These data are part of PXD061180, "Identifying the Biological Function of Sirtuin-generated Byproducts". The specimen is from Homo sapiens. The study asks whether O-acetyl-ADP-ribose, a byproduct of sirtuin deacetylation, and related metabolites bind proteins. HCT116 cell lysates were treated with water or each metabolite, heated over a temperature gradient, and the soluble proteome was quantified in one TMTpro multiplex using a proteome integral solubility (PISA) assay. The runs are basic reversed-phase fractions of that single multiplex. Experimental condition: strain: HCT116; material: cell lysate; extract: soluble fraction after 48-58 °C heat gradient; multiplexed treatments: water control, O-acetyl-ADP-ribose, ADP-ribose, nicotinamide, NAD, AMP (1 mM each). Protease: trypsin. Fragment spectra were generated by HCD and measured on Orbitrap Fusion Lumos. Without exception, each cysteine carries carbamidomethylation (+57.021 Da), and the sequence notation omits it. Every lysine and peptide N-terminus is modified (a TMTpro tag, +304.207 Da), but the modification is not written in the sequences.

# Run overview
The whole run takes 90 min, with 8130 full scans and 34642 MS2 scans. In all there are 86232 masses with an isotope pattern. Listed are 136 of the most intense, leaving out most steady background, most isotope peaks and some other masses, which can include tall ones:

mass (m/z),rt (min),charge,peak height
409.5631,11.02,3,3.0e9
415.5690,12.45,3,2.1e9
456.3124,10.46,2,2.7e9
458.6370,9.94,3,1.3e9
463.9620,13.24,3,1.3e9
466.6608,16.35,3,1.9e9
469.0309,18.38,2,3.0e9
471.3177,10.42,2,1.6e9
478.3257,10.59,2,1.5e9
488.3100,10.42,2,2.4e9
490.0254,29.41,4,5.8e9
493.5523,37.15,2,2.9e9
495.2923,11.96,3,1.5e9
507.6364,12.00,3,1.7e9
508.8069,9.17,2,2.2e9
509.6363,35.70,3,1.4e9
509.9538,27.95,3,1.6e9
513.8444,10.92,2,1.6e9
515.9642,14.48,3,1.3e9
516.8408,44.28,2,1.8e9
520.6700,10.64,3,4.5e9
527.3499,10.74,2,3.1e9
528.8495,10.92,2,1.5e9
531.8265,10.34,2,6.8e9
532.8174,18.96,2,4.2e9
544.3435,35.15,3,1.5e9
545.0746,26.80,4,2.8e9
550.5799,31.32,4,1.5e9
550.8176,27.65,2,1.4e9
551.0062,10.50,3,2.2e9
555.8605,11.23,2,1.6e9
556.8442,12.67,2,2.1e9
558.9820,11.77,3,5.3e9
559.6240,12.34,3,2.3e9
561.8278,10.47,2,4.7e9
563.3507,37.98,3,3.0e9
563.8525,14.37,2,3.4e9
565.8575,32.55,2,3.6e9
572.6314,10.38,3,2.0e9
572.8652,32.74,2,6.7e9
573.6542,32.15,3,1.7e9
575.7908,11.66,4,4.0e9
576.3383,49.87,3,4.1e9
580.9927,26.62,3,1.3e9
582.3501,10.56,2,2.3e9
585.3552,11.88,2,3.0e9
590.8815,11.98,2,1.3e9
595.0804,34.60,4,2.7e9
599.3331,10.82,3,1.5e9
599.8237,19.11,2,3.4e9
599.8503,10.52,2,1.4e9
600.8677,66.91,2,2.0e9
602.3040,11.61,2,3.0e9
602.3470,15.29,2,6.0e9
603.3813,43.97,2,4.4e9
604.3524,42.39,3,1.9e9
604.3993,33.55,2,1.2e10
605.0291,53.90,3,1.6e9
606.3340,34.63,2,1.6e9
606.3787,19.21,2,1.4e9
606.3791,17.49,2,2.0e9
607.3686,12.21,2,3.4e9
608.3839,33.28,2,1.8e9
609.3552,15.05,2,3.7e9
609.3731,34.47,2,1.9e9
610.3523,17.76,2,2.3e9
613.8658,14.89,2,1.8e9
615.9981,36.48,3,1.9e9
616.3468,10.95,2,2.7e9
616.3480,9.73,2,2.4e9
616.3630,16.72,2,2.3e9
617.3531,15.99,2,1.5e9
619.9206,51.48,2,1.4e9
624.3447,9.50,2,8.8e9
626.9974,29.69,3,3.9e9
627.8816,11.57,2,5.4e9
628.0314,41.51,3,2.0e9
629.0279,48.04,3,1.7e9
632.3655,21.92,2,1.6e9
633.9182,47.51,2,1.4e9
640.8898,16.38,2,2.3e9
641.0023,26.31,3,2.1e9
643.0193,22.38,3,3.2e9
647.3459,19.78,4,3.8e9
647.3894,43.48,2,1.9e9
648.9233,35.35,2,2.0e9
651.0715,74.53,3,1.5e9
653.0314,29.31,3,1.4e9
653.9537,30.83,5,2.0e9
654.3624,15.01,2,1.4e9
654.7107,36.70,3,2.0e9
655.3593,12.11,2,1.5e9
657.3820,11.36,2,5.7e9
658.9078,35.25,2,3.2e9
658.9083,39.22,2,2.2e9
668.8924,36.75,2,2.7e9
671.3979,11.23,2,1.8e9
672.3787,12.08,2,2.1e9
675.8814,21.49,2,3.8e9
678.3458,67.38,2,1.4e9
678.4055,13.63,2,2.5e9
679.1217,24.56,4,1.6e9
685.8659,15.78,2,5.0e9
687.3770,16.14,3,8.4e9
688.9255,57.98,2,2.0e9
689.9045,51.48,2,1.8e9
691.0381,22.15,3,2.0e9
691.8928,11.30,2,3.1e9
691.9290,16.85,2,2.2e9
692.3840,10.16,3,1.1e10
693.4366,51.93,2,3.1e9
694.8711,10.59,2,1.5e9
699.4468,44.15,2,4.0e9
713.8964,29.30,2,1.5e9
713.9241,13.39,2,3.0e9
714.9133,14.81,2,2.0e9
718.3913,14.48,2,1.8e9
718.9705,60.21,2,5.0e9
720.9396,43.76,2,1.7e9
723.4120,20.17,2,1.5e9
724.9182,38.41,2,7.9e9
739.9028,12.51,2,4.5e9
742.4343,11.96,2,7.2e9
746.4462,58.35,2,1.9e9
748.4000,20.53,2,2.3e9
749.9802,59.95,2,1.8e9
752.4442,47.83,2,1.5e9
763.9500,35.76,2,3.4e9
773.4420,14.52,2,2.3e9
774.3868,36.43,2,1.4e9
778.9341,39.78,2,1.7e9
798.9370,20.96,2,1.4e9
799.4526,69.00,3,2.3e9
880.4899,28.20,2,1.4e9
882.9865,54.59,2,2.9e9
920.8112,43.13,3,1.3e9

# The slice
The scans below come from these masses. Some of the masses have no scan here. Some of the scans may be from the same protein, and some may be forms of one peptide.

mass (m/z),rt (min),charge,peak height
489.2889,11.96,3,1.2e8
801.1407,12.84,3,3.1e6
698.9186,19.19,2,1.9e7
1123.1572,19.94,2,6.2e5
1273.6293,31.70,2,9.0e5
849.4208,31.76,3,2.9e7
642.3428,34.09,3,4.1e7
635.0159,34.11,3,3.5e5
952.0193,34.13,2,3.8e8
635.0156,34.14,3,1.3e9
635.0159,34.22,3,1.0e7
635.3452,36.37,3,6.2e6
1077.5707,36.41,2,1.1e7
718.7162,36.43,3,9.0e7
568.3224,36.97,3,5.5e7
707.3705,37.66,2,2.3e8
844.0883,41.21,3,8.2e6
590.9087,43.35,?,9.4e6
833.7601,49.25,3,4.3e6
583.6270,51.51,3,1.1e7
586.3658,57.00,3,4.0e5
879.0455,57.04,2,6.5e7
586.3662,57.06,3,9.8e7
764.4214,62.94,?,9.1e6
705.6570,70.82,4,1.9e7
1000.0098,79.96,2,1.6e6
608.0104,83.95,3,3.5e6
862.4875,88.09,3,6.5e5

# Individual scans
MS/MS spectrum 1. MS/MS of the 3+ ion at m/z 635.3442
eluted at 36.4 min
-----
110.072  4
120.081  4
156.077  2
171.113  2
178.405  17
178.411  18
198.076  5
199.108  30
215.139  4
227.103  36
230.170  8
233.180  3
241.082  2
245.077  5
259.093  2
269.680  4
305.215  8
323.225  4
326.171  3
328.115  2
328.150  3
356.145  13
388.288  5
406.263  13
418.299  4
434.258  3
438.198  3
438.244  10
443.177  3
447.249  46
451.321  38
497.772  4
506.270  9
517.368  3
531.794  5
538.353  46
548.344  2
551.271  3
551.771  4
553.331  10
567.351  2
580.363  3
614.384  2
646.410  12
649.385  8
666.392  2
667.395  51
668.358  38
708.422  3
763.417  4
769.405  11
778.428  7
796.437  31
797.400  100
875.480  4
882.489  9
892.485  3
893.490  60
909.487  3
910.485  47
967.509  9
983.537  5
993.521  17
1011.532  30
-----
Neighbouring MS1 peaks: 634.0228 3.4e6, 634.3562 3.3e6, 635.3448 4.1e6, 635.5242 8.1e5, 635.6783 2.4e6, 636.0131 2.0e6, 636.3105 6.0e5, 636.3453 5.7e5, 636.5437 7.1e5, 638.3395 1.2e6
Peak annotations:
451.321	y1
538.353	y2
269.680	y2^2
667.395	y3
796.437	y4
893.490	y5
447.249	y5^2
497.772	y6^2
406.263	b1
553.331	b2
668.358	b3
797.400	b4
910.485	b5
1011.532	b6
649.385	y3-H2O
778.428	y4-H2O
875.480	y5-H2O
438.244	y5-H2O^2
993.521	b6-H2O
769.405	a4
882.489	a5
983.537	a6
171.113	internal TP-CO
199.108	internal TP
215.139	internal LT
227.103	internal PE
241.082	internal EE-H2O
245.077	internal DQ[Deamidated]
259.093	internal EE
328.150	internal TPE
356.145	internal PEE
443.177	internal PEES
120.081	immonium F
305.215	whole tag
Ranking:
  TFDQ[Deamidated]LTPEESK (99%)
From: Calumenin (CALU, O43852)

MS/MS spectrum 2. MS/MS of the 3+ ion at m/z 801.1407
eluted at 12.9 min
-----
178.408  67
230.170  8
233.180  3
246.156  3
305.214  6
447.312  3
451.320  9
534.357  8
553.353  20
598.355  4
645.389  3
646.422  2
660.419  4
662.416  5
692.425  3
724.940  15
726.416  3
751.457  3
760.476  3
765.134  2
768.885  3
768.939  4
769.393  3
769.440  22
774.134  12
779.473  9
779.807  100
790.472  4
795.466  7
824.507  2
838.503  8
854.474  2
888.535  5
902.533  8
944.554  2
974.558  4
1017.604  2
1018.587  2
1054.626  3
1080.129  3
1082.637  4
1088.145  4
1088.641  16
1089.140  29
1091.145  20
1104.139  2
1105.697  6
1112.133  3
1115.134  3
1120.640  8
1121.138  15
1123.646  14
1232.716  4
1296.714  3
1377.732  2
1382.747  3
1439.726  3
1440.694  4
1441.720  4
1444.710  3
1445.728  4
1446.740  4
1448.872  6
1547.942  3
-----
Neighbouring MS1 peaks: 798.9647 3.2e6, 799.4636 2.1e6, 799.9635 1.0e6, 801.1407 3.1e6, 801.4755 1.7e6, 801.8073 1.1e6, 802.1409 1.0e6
Peak annotations:
451.320	y1
598.355	y2
726.416	y3
854.474	y4
1296.714	y8
447.312	b2^2
1105.697	b4
553.353	b4^2
660.419	b6^2
1448.872	b7
724.940	b7^2
1547.942	b8
838.503	b9^2
902.533	b10^2
534.357	y2-CH4SO
662.416	y3-CH4SO
790.472	y4-CH4SO
1018.587	y6-CH4SO
1232.716	y8-CH4SO
779.807	precursor-CH4SO^3
795.466	precursor-NH3^3
305.214	whole tag
Ranking:
  RKPDTIEVQQM[Oxidation]K (99%)
From: Ezrin (EZR, P15311) (or a close relative)

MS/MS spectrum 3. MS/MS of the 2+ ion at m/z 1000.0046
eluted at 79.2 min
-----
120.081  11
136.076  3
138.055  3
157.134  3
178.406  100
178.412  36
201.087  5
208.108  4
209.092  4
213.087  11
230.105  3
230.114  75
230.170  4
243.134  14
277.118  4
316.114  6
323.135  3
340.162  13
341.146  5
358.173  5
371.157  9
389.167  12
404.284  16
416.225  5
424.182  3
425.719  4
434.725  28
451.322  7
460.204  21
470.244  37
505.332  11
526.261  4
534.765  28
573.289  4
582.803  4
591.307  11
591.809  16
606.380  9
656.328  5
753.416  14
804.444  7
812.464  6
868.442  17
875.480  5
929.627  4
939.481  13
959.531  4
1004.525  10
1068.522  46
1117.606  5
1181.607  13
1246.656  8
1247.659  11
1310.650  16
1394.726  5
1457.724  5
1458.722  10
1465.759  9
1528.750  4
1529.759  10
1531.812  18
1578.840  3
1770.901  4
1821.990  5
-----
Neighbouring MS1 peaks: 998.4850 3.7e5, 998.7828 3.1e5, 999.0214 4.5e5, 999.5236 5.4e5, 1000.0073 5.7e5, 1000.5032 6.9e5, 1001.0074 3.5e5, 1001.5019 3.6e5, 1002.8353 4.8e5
Peak annotations:
230.114	y2
358.173	y3
404.284	b1
505.332	b2
606.380	b3
753.416	b4
868.442	b5
939.481	b6
1068.522	b7
1181.607	b8
1310.650	b9
1457.724	b10
1528.750	b11
213.087	y2-NH3
340.162	y3-H2O
341.146	y3-NH3
804.444	b5-CH4SO
875.480	b6-CH4SO
1004.525	b7-CH4SO
1117.606	b8-CH4SO
1246.656	b9-CH4SO
316.114	internal DAE
120.081	immonium F
1247.659	b9-CH4SO+i
Ranking:
  VTTM[Oxidation]DAELEFAIQPN (99%)
From: Ezrin (EZR, P15311) (or a close relative)

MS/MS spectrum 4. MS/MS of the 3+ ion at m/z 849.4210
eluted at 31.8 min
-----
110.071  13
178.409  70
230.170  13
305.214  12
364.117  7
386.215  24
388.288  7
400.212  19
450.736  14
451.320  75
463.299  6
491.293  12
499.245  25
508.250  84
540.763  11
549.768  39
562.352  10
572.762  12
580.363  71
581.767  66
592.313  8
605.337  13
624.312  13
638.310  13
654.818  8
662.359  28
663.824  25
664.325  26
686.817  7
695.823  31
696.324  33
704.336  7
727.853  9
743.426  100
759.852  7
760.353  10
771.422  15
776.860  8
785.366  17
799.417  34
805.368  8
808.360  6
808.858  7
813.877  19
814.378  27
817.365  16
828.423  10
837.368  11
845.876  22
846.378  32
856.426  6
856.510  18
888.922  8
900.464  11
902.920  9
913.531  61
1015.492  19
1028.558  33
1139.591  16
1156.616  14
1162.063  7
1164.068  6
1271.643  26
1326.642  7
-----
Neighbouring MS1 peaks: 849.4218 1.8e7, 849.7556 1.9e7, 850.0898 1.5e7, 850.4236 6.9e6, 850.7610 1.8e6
Peak annotations:
451.320	y1
580.363	y2
743.426	y3
856.510	y4
913.531	y5
1028.558	y6
1156.616	y7
1271.643	y8
491.293	b1
605.337	b2
662.359	b3
799.417	b4
400.212	b4^2
900.464	b5
450.736	b5^2
1015.492	b6
508.250	b6^2
581.767	b7^2
638.310	b8^2
695.823	b9^2
759.852	b10^2
817.365	b11^2
845.876	b12^2
562.352	y2-H2O
1139.591	y7-NH3
499.245	b6-H2O^2
572.762	b7-H2O^2
1326.642	b9-CH4SO
686.817	b9-H2O^2
808.360	b11-H2O^2
808.858	b11-NH3^2
837.368	b12-NH3^2
463.299	a1
771.422	a4
364.117	internal TDM[Oxidation]
110.071	immonium H
305.214	whole tag
696.324	b9^2+i
760.353	b10^2+i
846.378	b12^2+i
Ranking:
  WNGHTDM[Oxidation]IDQDGLYEK (99%)
From: Prenylcysteine oxidase 1 (PCYOX1, Q9UHG3)

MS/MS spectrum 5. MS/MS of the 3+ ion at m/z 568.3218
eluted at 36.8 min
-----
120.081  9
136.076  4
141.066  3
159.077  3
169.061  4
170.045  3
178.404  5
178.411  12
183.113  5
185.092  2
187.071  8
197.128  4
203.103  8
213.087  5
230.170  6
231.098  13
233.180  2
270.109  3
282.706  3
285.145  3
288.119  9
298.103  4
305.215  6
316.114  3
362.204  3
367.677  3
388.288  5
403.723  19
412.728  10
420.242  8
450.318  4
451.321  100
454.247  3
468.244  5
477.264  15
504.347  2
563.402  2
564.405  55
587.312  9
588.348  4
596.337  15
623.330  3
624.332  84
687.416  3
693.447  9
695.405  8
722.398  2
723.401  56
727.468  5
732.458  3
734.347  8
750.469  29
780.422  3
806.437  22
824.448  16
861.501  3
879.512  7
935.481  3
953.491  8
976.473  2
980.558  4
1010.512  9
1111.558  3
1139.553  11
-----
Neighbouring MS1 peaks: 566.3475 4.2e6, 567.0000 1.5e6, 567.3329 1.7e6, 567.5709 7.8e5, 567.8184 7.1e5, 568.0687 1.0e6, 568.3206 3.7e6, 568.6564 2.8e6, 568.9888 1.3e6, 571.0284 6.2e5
Peak annotations:
451.321	y1
564.405	y2
282.706	y2^2
693.447	y3
750.469	y4
879.512	y5
980.558	y6
420.242	b1
477.264	b2
624.332	b3
723.401	b4
824.448	b5
953.491	b6
1010.512	b7
1139.553	b8
732.458	y4-H2O
861.501	y5-H2O
806.437	b5-H2O
935.481	b6-H2O
596.337	a3
695.405	a4
1111.558	a8
159.077	internal EG-CO
169.061	internal EG-H2O
187.071	internal EG
203.103	internal TE-CO
213.087	internal TE-H2O
231.098	internal TE
270.109	internal TEG-H2O
288.119	internal TEG
298.103	internal EGE-H2O
316.114	internal EGE
120.081	immonium F
305.215	whole tag
Ranking:
  DGFVTEGELK (99%)
From: a variant or close relative of Calumenin (CALU, O43852)

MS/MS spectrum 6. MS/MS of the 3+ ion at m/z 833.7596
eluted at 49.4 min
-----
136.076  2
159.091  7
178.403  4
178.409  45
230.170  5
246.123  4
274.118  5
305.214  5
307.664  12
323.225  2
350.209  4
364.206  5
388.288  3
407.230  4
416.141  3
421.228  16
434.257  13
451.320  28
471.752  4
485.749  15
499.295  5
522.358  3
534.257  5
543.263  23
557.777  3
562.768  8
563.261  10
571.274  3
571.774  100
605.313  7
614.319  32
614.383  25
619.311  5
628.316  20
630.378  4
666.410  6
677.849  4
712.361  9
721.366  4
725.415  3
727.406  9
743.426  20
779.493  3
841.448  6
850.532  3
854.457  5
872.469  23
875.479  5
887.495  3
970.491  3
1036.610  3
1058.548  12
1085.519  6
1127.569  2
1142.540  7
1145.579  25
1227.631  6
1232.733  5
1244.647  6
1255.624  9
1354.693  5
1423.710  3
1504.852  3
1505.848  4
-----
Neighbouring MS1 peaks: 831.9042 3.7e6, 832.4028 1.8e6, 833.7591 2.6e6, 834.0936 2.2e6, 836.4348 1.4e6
Peak annotations:
451.320	y1
614.383	y2
743.426	y3
872.469	y4
1058.548	y5
1145.579	y6
1244.647	y7
499.295	b2
614.319	b3
307.664	b3^2
727.406	b4
364.206	b4^2
841.448	b5
421.228	b5^2
970.491	b6
485.749	b6^2
1085.519	b7
543.263	b7^2
1142.540	b8
571.774	b8^2
1255.624	b9
628.316	b9^2
1354.693	b10
677.849	b10^2
721.366	b11^2
725.415	y3-H2O
854.457	y4-H2O
1127.569	y6-H2O
1227.631	y7-NH3
534.257	b7-H2O^2
562.768	b8-H2O^2
563.261	b8-NH3^2
619.311	b9-H2O^2
1423.710	b11-H2O
712.361	b11-H2O^2
246.123	internal SW-CO
274.118	internal SW
416.141	internal NEDG
136.076	immonium Y
159.091	immonium W
305.214	whole tag
Ranking:
  GHDLNEDGLVSWEEYK (99%)
From: Calumenin (CALU, O43852)

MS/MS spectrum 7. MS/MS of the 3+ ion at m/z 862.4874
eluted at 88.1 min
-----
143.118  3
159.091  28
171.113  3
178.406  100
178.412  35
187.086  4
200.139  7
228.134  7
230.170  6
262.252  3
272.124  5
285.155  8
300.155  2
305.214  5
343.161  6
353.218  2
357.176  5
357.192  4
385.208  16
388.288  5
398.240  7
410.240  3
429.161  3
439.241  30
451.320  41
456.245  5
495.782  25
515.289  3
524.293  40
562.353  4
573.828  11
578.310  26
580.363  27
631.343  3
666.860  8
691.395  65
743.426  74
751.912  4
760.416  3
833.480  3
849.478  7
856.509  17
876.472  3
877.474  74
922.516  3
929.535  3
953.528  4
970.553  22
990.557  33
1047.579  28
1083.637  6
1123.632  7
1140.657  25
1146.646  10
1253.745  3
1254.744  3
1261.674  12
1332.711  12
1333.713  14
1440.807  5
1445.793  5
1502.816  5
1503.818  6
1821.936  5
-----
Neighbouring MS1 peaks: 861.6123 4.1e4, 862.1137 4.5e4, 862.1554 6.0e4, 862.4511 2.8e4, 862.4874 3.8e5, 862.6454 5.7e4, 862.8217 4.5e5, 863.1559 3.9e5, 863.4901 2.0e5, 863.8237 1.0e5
Peak annotations:
451.320	y1
580.363	y2
743.426	y3
856.509	y4
970.553	y5
1083.637	y6
1140.657	y7
1253.745	y8
578.310	b3
691.395	b4
877.474	b5
990.557	b6
1047.579	b7
1146.646	b8
1261.674	b9
1332.711	b10
1445.793	b11
1502.816	b12
562.353	y2-H2O
953.528	y5-NH3
1123.632	y7-NH3
849.478	a5
143.118	internal LG-CO
171.113	internal LG
200.139	internal LN-CO
228.134	internal LN
272.124	internal GVD
285.155	internal GLN
300.155	internal DAL
343.161	internal GVDA
357.176	internal DALG
357.192	internal WLG
385.208	internal LGVD
398.240	internal LGLN
159.091	immonium W
305.214	whole tag
1254.744	y8+i
1333.713	b10+i
1503.818	b12+i
Ranking:
  GTDLWLGVDALGLNIYEK (99%)
From: Ezrin (EZR, P15311)

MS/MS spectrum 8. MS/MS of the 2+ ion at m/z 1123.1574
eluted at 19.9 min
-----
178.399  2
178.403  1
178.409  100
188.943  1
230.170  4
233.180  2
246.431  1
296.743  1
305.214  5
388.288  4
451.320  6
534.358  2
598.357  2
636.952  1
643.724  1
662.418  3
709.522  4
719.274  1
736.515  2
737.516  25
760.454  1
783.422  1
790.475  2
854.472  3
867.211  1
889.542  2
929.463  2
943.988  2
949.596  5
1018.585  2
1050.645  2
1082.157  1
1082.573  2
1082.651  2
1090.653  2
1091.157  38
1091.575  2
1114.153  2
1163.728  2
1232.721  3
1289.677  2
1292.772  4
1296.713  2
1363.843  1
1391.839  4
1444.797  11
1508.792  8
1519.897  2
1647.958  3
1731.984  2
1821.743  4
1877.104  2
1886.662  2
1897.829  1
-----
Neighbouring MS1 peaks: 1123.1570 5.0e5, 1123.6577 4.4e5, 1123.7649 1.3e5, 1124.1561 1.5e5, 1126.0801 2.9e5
Against scan 2, the neutral mass is about 156.10 Da lighter. Recurring here: scan 2's y1, y2, y4 and y8. Shifted by that mass, divided by the ion's charge: that scan's b4 to 949.596 (b3 here), b7 to 1292.772 (b6 here), b8 to 1391.839 (b7 here), b9^2 to 760.454 (b8^2 here).
Peak annotations:
451.320	y1
598.357	y2
854.472	y4
1082.573	y6
1296.713	y8
1508.792	y10
737.516	b1
949.596	b3
1050.645	b4
1163.728	b5
1292.772	b6
1391.839	b7
1519.897	b8
760.454	b8^2
1647.958	b9
534.358	y2-CH4SO
662.418	y3-CH4SO
790.475	y4-CH4SO
889.542	y5-CH4SO
1018.585	y6-CH4SO
1232.721	y8-CH4SO
1444.797	y10-CH4SO
709.522	a1
1363.843	a7
1091.157	precursor-CH4SO^2
1114.153	precursor-H2O^2
305.214	whole tag
Ranking:
  KPDTIEVQQM[Oxidation]K (99%)
From: Ezrin (EZR, P15311) (or a close relative)

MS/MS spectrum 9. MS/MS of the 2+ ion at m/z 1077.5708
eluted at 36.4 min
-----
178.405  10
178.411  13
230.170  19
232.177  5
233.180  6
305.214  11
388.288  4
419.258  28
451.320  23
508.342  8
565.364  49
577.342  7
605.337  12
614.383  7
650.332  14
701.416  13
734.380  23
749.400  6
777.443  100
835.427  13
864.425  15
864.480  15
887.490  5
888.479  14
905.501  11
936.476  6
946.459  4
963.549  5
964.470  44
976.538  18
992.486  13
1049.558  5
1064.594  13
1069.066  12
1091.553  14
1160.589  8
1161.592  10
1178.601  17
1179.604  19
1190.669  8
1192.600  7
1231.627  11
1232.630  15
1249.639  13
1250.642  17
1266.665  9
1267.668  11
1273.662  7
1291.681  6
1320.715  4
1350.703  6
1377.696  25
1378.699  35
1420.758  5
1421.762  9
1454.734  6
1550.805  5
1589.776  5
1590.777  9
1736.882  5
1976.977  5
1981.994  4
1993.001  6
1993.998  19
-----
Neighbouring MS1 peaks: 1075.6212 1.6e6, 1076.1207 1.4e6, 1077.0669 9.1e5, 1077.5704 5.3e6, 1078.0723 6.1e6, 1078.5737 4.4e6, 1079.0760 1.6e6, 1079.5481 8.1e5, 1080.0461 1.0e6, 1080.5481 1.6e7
Peak annotations:
451.320	y1
508.342	y2
565.364	y3
777.443	y5
905.501	y6
976.538	y7
1190.669	y9
1420.758	y11
419.258	b1
605.337	b2
734.380	b3
835.427	b4
964.470	b5
1178.601	b7
1249.639	b8
1377.696	b9
1589.776	b11
887.490	y6-H2O
888.479	y6-NH3
946.459	b5-H2O
1160.589	b7-H2O
1231.627	b8-H2O
577.342	a2
936.476	a5
1069.066	precursor-NH3^2
305.214	whole tag
1161.592	b7-H2O+i
1179.604	b7+i
1232.630	b8-H2O+i
1250.642	b8+i
1378.699	b9+i
1421.762	y11+i
1590.777	b11+i
Ranking:
  NWETEITAQPDGGK (99%)
From: Tetranectin (CLEC3B, P05452)

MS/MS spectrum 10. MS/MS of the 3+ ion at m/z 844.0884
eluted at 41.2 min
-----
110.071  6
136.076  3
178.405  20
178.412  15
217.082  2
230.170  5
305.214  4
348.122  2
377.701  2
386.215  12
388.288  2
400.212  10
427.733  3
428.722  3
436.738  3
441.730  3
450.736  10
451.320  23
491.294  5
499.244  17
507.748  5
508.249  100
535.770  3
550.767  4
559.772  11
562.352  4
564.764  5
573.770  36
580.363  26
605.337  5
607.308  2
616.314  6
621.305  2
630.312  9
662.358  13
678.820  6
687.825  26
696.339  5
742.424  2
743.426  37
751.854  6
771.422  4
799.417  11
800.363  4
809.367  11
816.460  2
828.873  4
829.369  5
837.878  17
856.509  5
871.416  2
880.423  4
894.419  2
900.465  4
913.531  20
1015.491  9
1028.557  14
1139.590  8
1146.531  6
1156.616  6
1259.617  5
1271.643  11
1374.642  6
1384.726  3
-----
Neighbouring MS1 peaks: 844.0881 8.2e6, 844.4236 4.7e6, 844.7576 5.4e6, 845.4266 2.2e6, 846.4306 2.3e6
Against scan 4, the neutral mass is about 16.00 Da lighter. Shared peaks include that scan's y1, y2, y3, y4, y5, y6, y7 and y8. Moved by the same mass, divided by the ion's charge: scan 4's b7^2 to 573.770, b8^2 to 630.312, b9^2 to 687.825, b10^2 to 751.854, b11^2 to 809.367.
Peak annotations:
451.320	y1
580.363	y2
743.426	y3
856.509	y4
913.531	y5
1028.557	y6
1156.616	y7
1271.643	y8
1384.726	y9
491.294	b1
605.337	b2
662.358	b3
799.417	b4
400.212	b4^2
900.465	b5
450.736	b5^2
1015.491	b6
508.249	b6^2
1146.531	b7
573.770	b7^2
1259.617	b8
630.312	b8^2
1374.642	b9
687.825	b9^2
751.854	b10^2
809.367	b11^2
837.878	b12^2
894.419	b13^2
562.352	y2-H2O
1139.590	y7-NH3
441.730	b5-H2O^2
499.244	b6-H2O^2
564.764	b7-H2O^2
621.305	b8-H2O^2
678.820	b9-H2O^2
800.363	b11-H2O^2
828.873	b12-H2O^2
829.369	b12-NH3^2
771.422	a4
217.082	internal TD
348.122	internal TDM
110.071	immonium H
136.076	immonium Y
305.214	whole tag
Ranking:
  WNGHTDMIDQDGLYEK (99%)
From: Prenylcysteine oxidase 1 (PCYOX1, Q9UHG3)

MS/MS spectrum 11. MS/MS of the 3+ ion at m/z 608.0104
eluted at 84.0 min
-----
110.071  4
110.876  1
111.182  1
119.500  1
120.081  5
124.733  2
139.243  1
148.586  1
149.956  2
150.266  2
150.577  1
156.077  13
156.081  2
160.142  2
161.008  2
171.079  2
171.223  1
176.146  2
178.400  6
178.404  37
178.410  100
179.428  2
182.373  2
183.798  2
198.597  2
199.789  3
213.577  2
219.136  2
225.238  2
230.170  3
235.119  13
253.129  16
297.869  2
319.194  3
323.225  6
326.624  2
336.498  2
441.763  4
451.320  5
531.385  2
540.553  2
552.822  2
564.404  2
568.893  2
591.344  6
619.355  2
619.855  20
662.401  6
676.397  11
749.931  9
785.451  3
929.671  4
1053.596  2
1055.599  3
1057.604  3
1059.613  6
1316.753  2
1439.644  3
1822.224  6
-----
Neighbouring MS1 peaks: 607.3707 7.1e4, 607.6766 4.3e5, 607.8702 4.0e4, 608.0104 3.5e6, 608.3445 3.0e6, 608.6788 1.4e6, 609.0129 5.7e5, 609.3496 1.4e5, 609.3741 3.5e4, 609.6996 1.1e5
Peak annotations: none
Ranking: not identified

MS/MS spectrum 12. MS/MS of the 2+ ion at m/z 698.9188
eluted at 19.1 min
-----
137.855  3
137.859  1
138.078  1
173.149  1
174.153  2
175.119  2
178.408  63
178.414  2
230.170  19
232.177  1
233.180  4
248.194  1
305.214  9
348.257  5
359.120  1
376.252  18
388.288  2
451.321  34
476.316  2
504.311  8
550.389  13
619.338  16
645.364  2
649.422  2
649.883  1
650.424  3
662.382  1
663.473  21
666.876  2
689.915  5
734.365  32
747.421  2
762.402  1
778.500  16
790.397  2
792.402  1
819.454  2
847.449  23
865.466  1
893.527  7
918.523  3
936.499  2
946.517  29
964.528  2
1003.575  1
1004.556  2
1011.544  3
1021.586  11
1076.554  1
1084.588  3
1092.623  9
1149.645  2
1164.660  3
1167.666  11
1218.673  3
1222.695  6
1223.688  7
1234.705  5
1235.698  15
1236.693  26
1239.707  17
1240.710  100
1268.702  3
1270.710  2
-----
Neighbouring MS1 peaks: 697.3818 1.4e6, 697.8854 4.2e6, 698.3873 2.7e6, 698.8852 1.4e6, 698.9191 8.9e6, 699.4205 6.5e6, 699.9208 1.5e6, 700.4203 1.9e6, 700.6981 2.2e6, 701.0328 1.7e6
Peak annotations:
451.321	y1
550.389	y2
663.473	y3
778.500	y4
893.527	y5
1021.586	y6
376.252	b1
504.311	b2
619.338	b3
734.365	b4
847.449	b5
946.517	b6
1003.575	y6-H2O
1004.556	y6-NH3
348.257	a1
476.316	a2
819.454	a5
918.523	a6
689.915	precursor-H2O^2
359.120	internal QDD
305.214	whole tag
Ranking:
  AQDDLVK (99%)
From: Ezrin (EZR, P15311)

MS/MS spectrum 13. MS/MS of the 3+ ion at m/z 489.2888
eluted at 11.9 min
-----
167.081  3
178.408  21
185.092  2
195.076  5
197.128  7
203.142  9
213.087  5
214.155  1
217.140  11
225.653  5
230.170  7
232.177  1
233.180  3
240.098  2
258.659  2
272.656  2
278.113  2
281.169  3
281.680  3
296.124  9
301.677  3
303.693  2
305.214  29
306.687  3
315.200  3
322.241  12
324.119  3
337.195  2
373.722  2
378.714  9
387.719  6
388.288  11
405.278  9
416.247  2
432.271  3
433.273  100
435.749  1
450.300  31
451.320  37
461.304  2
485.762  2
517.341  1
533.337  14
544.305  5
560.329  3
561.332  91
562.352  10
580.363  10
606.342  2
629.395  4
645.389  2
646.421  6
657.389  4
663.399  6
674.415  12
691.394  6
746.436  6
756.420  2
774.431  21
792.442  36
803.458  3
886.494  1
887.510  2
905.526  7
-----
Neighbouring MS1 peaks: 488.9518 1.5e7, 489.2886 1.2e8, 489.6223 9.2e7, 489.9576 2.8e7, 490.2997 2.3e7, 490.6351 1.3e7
Peak annotations:
451.320	y1
580.363	y2
663.399	y3
792.442	y4
905.526	y5
433.273	b1
561.332	b2
674.415	b3
803.458	b4
886.494	b5
562.352	y2-H2O
281.680	y2-H2O^2
645.389	y3-H2O
774.431	y4-H2O
387.719	y4-H2O^2
887.510	y5-H2O
544.305	b2-NH3
657.389	b3-NH3
405.278	a1
533.337	a2
646.421	a3
185.092	internal ET[Dehydrated]-CO
195.076	internal ET[Dehydrated]-H2O
213.087	internal ET[Dehydrated]
305.214	whole tag
Ranking:
  QQLET[Dehydrated]EK (85%)
  other (15%)
From: Ezrin (EZR, P15311)

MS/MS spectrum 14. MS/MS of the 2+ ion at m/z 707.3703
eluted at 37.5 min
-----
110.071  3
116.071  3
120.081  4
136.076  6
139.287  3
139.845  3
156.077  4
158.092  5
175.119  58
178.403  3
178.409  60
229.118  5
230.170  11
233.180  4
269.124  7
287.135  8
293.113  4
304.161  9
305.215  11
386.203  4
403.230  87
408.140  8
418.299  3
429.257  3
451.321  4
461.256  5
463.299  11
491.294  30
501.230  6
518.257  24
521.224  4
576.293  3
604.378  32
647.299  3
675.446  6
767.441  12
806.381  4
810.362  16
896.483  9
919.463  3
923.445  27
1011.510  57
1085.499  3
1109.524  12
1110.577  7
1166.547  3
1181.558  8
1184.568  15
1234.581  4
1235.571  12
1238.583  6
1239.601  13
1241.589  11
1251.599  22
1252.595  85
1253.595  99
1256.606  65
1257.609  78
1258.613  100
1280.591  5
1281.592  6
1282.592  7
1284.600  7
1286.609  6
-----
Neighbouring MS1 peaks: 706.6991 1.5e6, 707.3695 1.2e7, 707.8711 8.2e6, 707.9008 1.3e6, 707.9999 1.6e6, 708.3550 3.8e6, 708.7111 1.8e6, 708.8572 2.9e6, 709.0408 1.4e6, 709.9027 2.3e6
Peak annotations:
175.119	y1
304.161	y2
403.230	y3
518.257	y4
647.299	y5
810.362	y6
923.445	y7
491.294	b1
604.378	b2
767.441	b3
896.483	b4
1011.510	b5
1110.577	b6
158.092	y1-NH3
287.135	y2-NH3
386.203	y3-NH3
501.230	y4-NH3
463.299	a1
408.140	internal YED
521.224	internal IYED
136.076	immonium Y
305.215	whole tag
Ranking:
  WIYEDVER (99%)
From: Calumenin (CALU, O43852)

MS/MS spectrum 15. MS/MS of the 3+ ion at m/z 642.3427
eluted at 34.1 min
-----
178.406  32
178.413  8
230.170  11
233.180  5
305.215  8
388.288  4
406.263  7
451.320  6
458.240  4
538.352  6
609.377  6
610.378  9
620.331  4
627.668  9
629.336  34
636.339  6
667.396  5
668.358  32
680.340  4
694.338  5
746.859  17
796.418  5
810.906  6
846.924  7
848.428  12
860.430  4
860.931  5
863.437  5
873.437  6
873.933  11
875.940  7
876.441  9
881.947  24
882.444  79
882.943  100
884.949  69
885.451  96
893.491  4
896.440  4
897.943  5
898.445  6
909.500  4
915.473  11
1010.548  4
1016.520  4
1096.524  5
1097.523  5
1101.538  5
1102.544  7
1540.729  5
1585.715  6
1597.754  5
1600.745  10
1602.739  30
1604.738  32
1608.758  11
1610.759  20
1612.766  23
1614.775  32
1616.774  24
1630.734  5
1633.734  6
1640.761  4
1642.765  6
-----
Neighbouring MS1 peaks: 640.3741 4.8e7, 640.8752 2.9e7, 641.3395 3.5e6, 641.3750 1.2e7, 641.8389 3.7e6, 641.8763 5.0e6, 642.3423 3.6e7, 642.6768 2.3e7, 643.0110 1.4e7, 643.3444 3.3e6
Peak annotations:
451.320	y1
538.352	y2
667.396	y3
915.473	y5
458.240	y5^2
1016.520	y6
629.336	y8^2
406.263	b1
668.358	b3
796.418	b4
909.500	b5
1010.548	b6
898.445	y5-NH3
620.331	y8-H2O^2
636.339	precursor-H2O^3
305.215	whole tag
Ranking:
  TFDQLTPEESK + a sodium ion in place of a proton (+21.982 Da) (site open) (40%)
  other (60%)
From: Calumenin (CALU, O43852), if the peptide is right

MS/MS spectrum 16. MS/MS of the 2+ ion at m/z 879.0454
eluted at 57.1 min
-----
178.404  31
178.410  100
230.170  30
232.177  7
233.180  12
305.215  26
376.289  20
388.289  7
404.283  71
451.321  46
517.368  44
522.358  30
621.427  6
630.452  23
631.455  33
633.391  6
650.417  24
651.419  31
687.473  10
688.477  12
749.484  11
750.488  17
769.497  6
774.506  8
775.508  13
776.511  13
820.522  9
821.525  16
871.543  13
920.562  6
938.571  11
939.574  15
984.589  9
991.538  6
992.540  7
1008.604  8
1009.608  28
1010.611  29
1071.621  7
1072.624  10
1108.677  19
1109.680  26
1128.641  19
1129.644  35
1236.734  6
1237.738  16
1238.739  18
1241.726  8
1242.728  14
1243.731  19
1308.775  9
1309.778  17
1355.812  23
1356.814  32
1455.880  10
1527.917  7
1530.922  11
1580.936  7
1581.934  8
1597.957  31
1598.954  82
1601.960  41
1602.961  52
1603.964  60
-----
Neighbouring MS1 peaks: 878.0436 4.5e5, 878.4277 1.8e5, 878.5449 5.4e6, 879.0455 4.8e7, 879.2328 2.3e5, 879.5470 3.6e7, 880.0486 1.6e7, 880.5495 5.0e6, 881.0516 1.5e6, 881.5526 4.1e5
Peak annotations:
451.321	y1
522.358	y2
650.417	y3
749.484	y4
820.522	y5
404.283	b1
517.368	b2
630.452	b3
687.473	b4
774.506	b5
1008.604	b7
633.391	y3-NH3
376.289	a1
305.215	whole tag
Ranking:
  VLLGSYAVQAK (99%)
From: Ezrin (EZR, P15311)

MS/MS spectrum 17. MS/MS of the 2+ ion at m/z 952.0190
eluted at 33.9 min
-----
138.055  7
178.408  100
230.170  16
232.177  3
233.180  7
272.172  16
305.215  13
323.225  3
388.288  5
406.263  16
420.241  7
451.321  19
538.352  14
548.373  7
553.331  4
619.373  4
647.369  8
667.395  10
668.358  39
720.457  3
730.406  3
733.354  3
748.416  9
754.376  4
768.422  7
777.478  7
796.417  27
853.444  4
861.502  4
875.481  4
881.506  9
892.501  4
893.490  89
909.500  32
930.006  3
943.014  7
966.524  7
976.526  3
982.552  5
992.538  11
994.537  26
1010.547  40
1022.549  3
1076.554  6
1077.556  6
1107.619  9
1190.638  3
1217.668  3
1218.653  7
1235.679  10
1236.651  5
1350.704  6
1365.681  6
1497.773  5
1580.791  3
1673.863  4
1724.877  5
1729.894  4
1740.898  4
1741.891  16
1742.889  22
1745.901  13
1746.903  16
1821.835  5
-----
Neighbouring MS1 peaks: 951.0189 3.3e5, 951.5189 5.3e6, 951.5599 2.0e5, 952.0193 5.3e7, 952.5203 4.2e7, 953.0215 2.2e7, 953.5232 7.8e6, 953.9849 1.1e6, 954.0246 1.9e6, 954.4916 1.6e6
Relative to scan 1, this peptide measures about 0.99 Da lighter. The peaks in common include that scan's b1, b2, b3, y1, y2, y3 and y5. Moved by the same mass: scan 1's b4 to 796.417, b5 to 909.500, b6 to 1010.547.
Peak annotations:
451.321	y1
538.352	y2
667.395	y3
893.490	y5
994.537	y6
1235.679	y8
1350.704	y9
1497.773	y10
406.263	b1
553.331	b2
668.358	b3
796.417	b4
909.500	b5
1010.547	b6
1236.651	b8
1365.681	b9
875.481	y5-H2O
976.526	y6-H2O
1217.668	y8-H2O
992.538	b6-H2O
768.422	a4
881.506	a5
982.552	a6
943.014	precursor-H2O^2
305.215	whole tag
Ranking:
  TFDQLTPEESK (99%)
From: Calumenin (CALU, O43852)

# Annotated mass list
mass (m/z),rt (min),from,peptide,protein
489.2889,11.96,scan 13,QQLET[Dehydrated]EK,EZR
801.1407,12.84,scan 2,RKPDTIEVQQM[Oxidation]K,EZR (or a close relative)
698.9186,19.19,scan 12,AQDDLVK,EZR
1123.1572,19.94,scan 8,KPDTIEVQQM[Oxidation]K,EZR (or a close relative)
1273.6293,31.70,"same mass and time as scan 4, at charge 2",WNGHTDM[Oxidation]IDQDGLYEK,PCYOX1
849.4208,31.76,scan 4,WNGHTDM[Oxidation]IDQDGLYEK,PCYOX1
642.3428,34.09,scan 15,"TFDQLTPEESK and a sodium ion in place of a proton (+21.982 Da), position not fixed by the fragments (only a guess)","CALU, if the peptide is right"
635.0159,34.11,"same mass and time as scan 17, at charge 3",TFDQLTPEESK,CALU
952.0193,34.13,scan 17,TFDQLTPEESK,CALU
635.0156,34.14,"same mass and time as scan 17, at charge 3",TFDQLTPEESK,CALU
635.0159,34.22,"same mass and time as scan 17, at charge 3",TFDQLTPEESK,CALU
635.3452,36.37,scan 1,TFDQ[Deamidated]LTPEESK,CALU
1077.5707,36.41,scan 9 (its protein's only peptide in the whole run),NWETEITAQPDGGK,CLEC3B (rests on one peptide)
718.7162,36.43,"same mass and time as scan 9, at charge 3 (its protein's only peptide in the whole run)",NWETEITAQPDGGK,CLEC3B (rests on one peptide)
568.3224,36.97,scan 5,DGFVTEGELK,a variant or close relative of CALU
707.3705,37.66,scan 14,WIYEDVER,CALU
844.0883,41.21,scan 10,WNGHTDMIDQDGLYEK,PCYOX1
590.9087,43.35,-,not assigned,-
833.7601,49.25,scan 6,GHDLNEDGLVSWEEYK,CALU
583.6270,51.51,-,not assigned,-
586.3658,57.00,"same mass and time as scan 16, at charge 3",VLLGSYAVQAK,EZR
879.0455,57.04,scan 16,VLLGSYAVQAK,EZR
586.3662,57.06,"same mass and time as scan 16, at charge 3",VLLGSYAVQAK,EZR
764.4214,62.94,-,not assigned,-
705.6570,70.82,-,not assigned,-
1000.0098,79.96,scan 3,VTTM[Oxidation]DAELEFAIQPN,EZR (or a close relative)
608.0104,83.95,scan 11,not assigned,-
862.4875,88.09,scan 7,GTDLWLGVDALGLNIYEK,EZR

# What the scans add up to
- Scans 1, 5, 6, 14 and 17: 4 peptides of Calumenin (CALU, O43852) or of its close relatives. Scan 15 may belong here too.
- Scans 2, 3, 7, 8, 12, 13 and 16: 7 peptides of Ezrin (EZR, P15311). These scans cover residues 9-23, 123-133, 213-230, 295-306, 321-327 and 452-458 of its 586 residues. 3 of the peptides could also come from a close relative.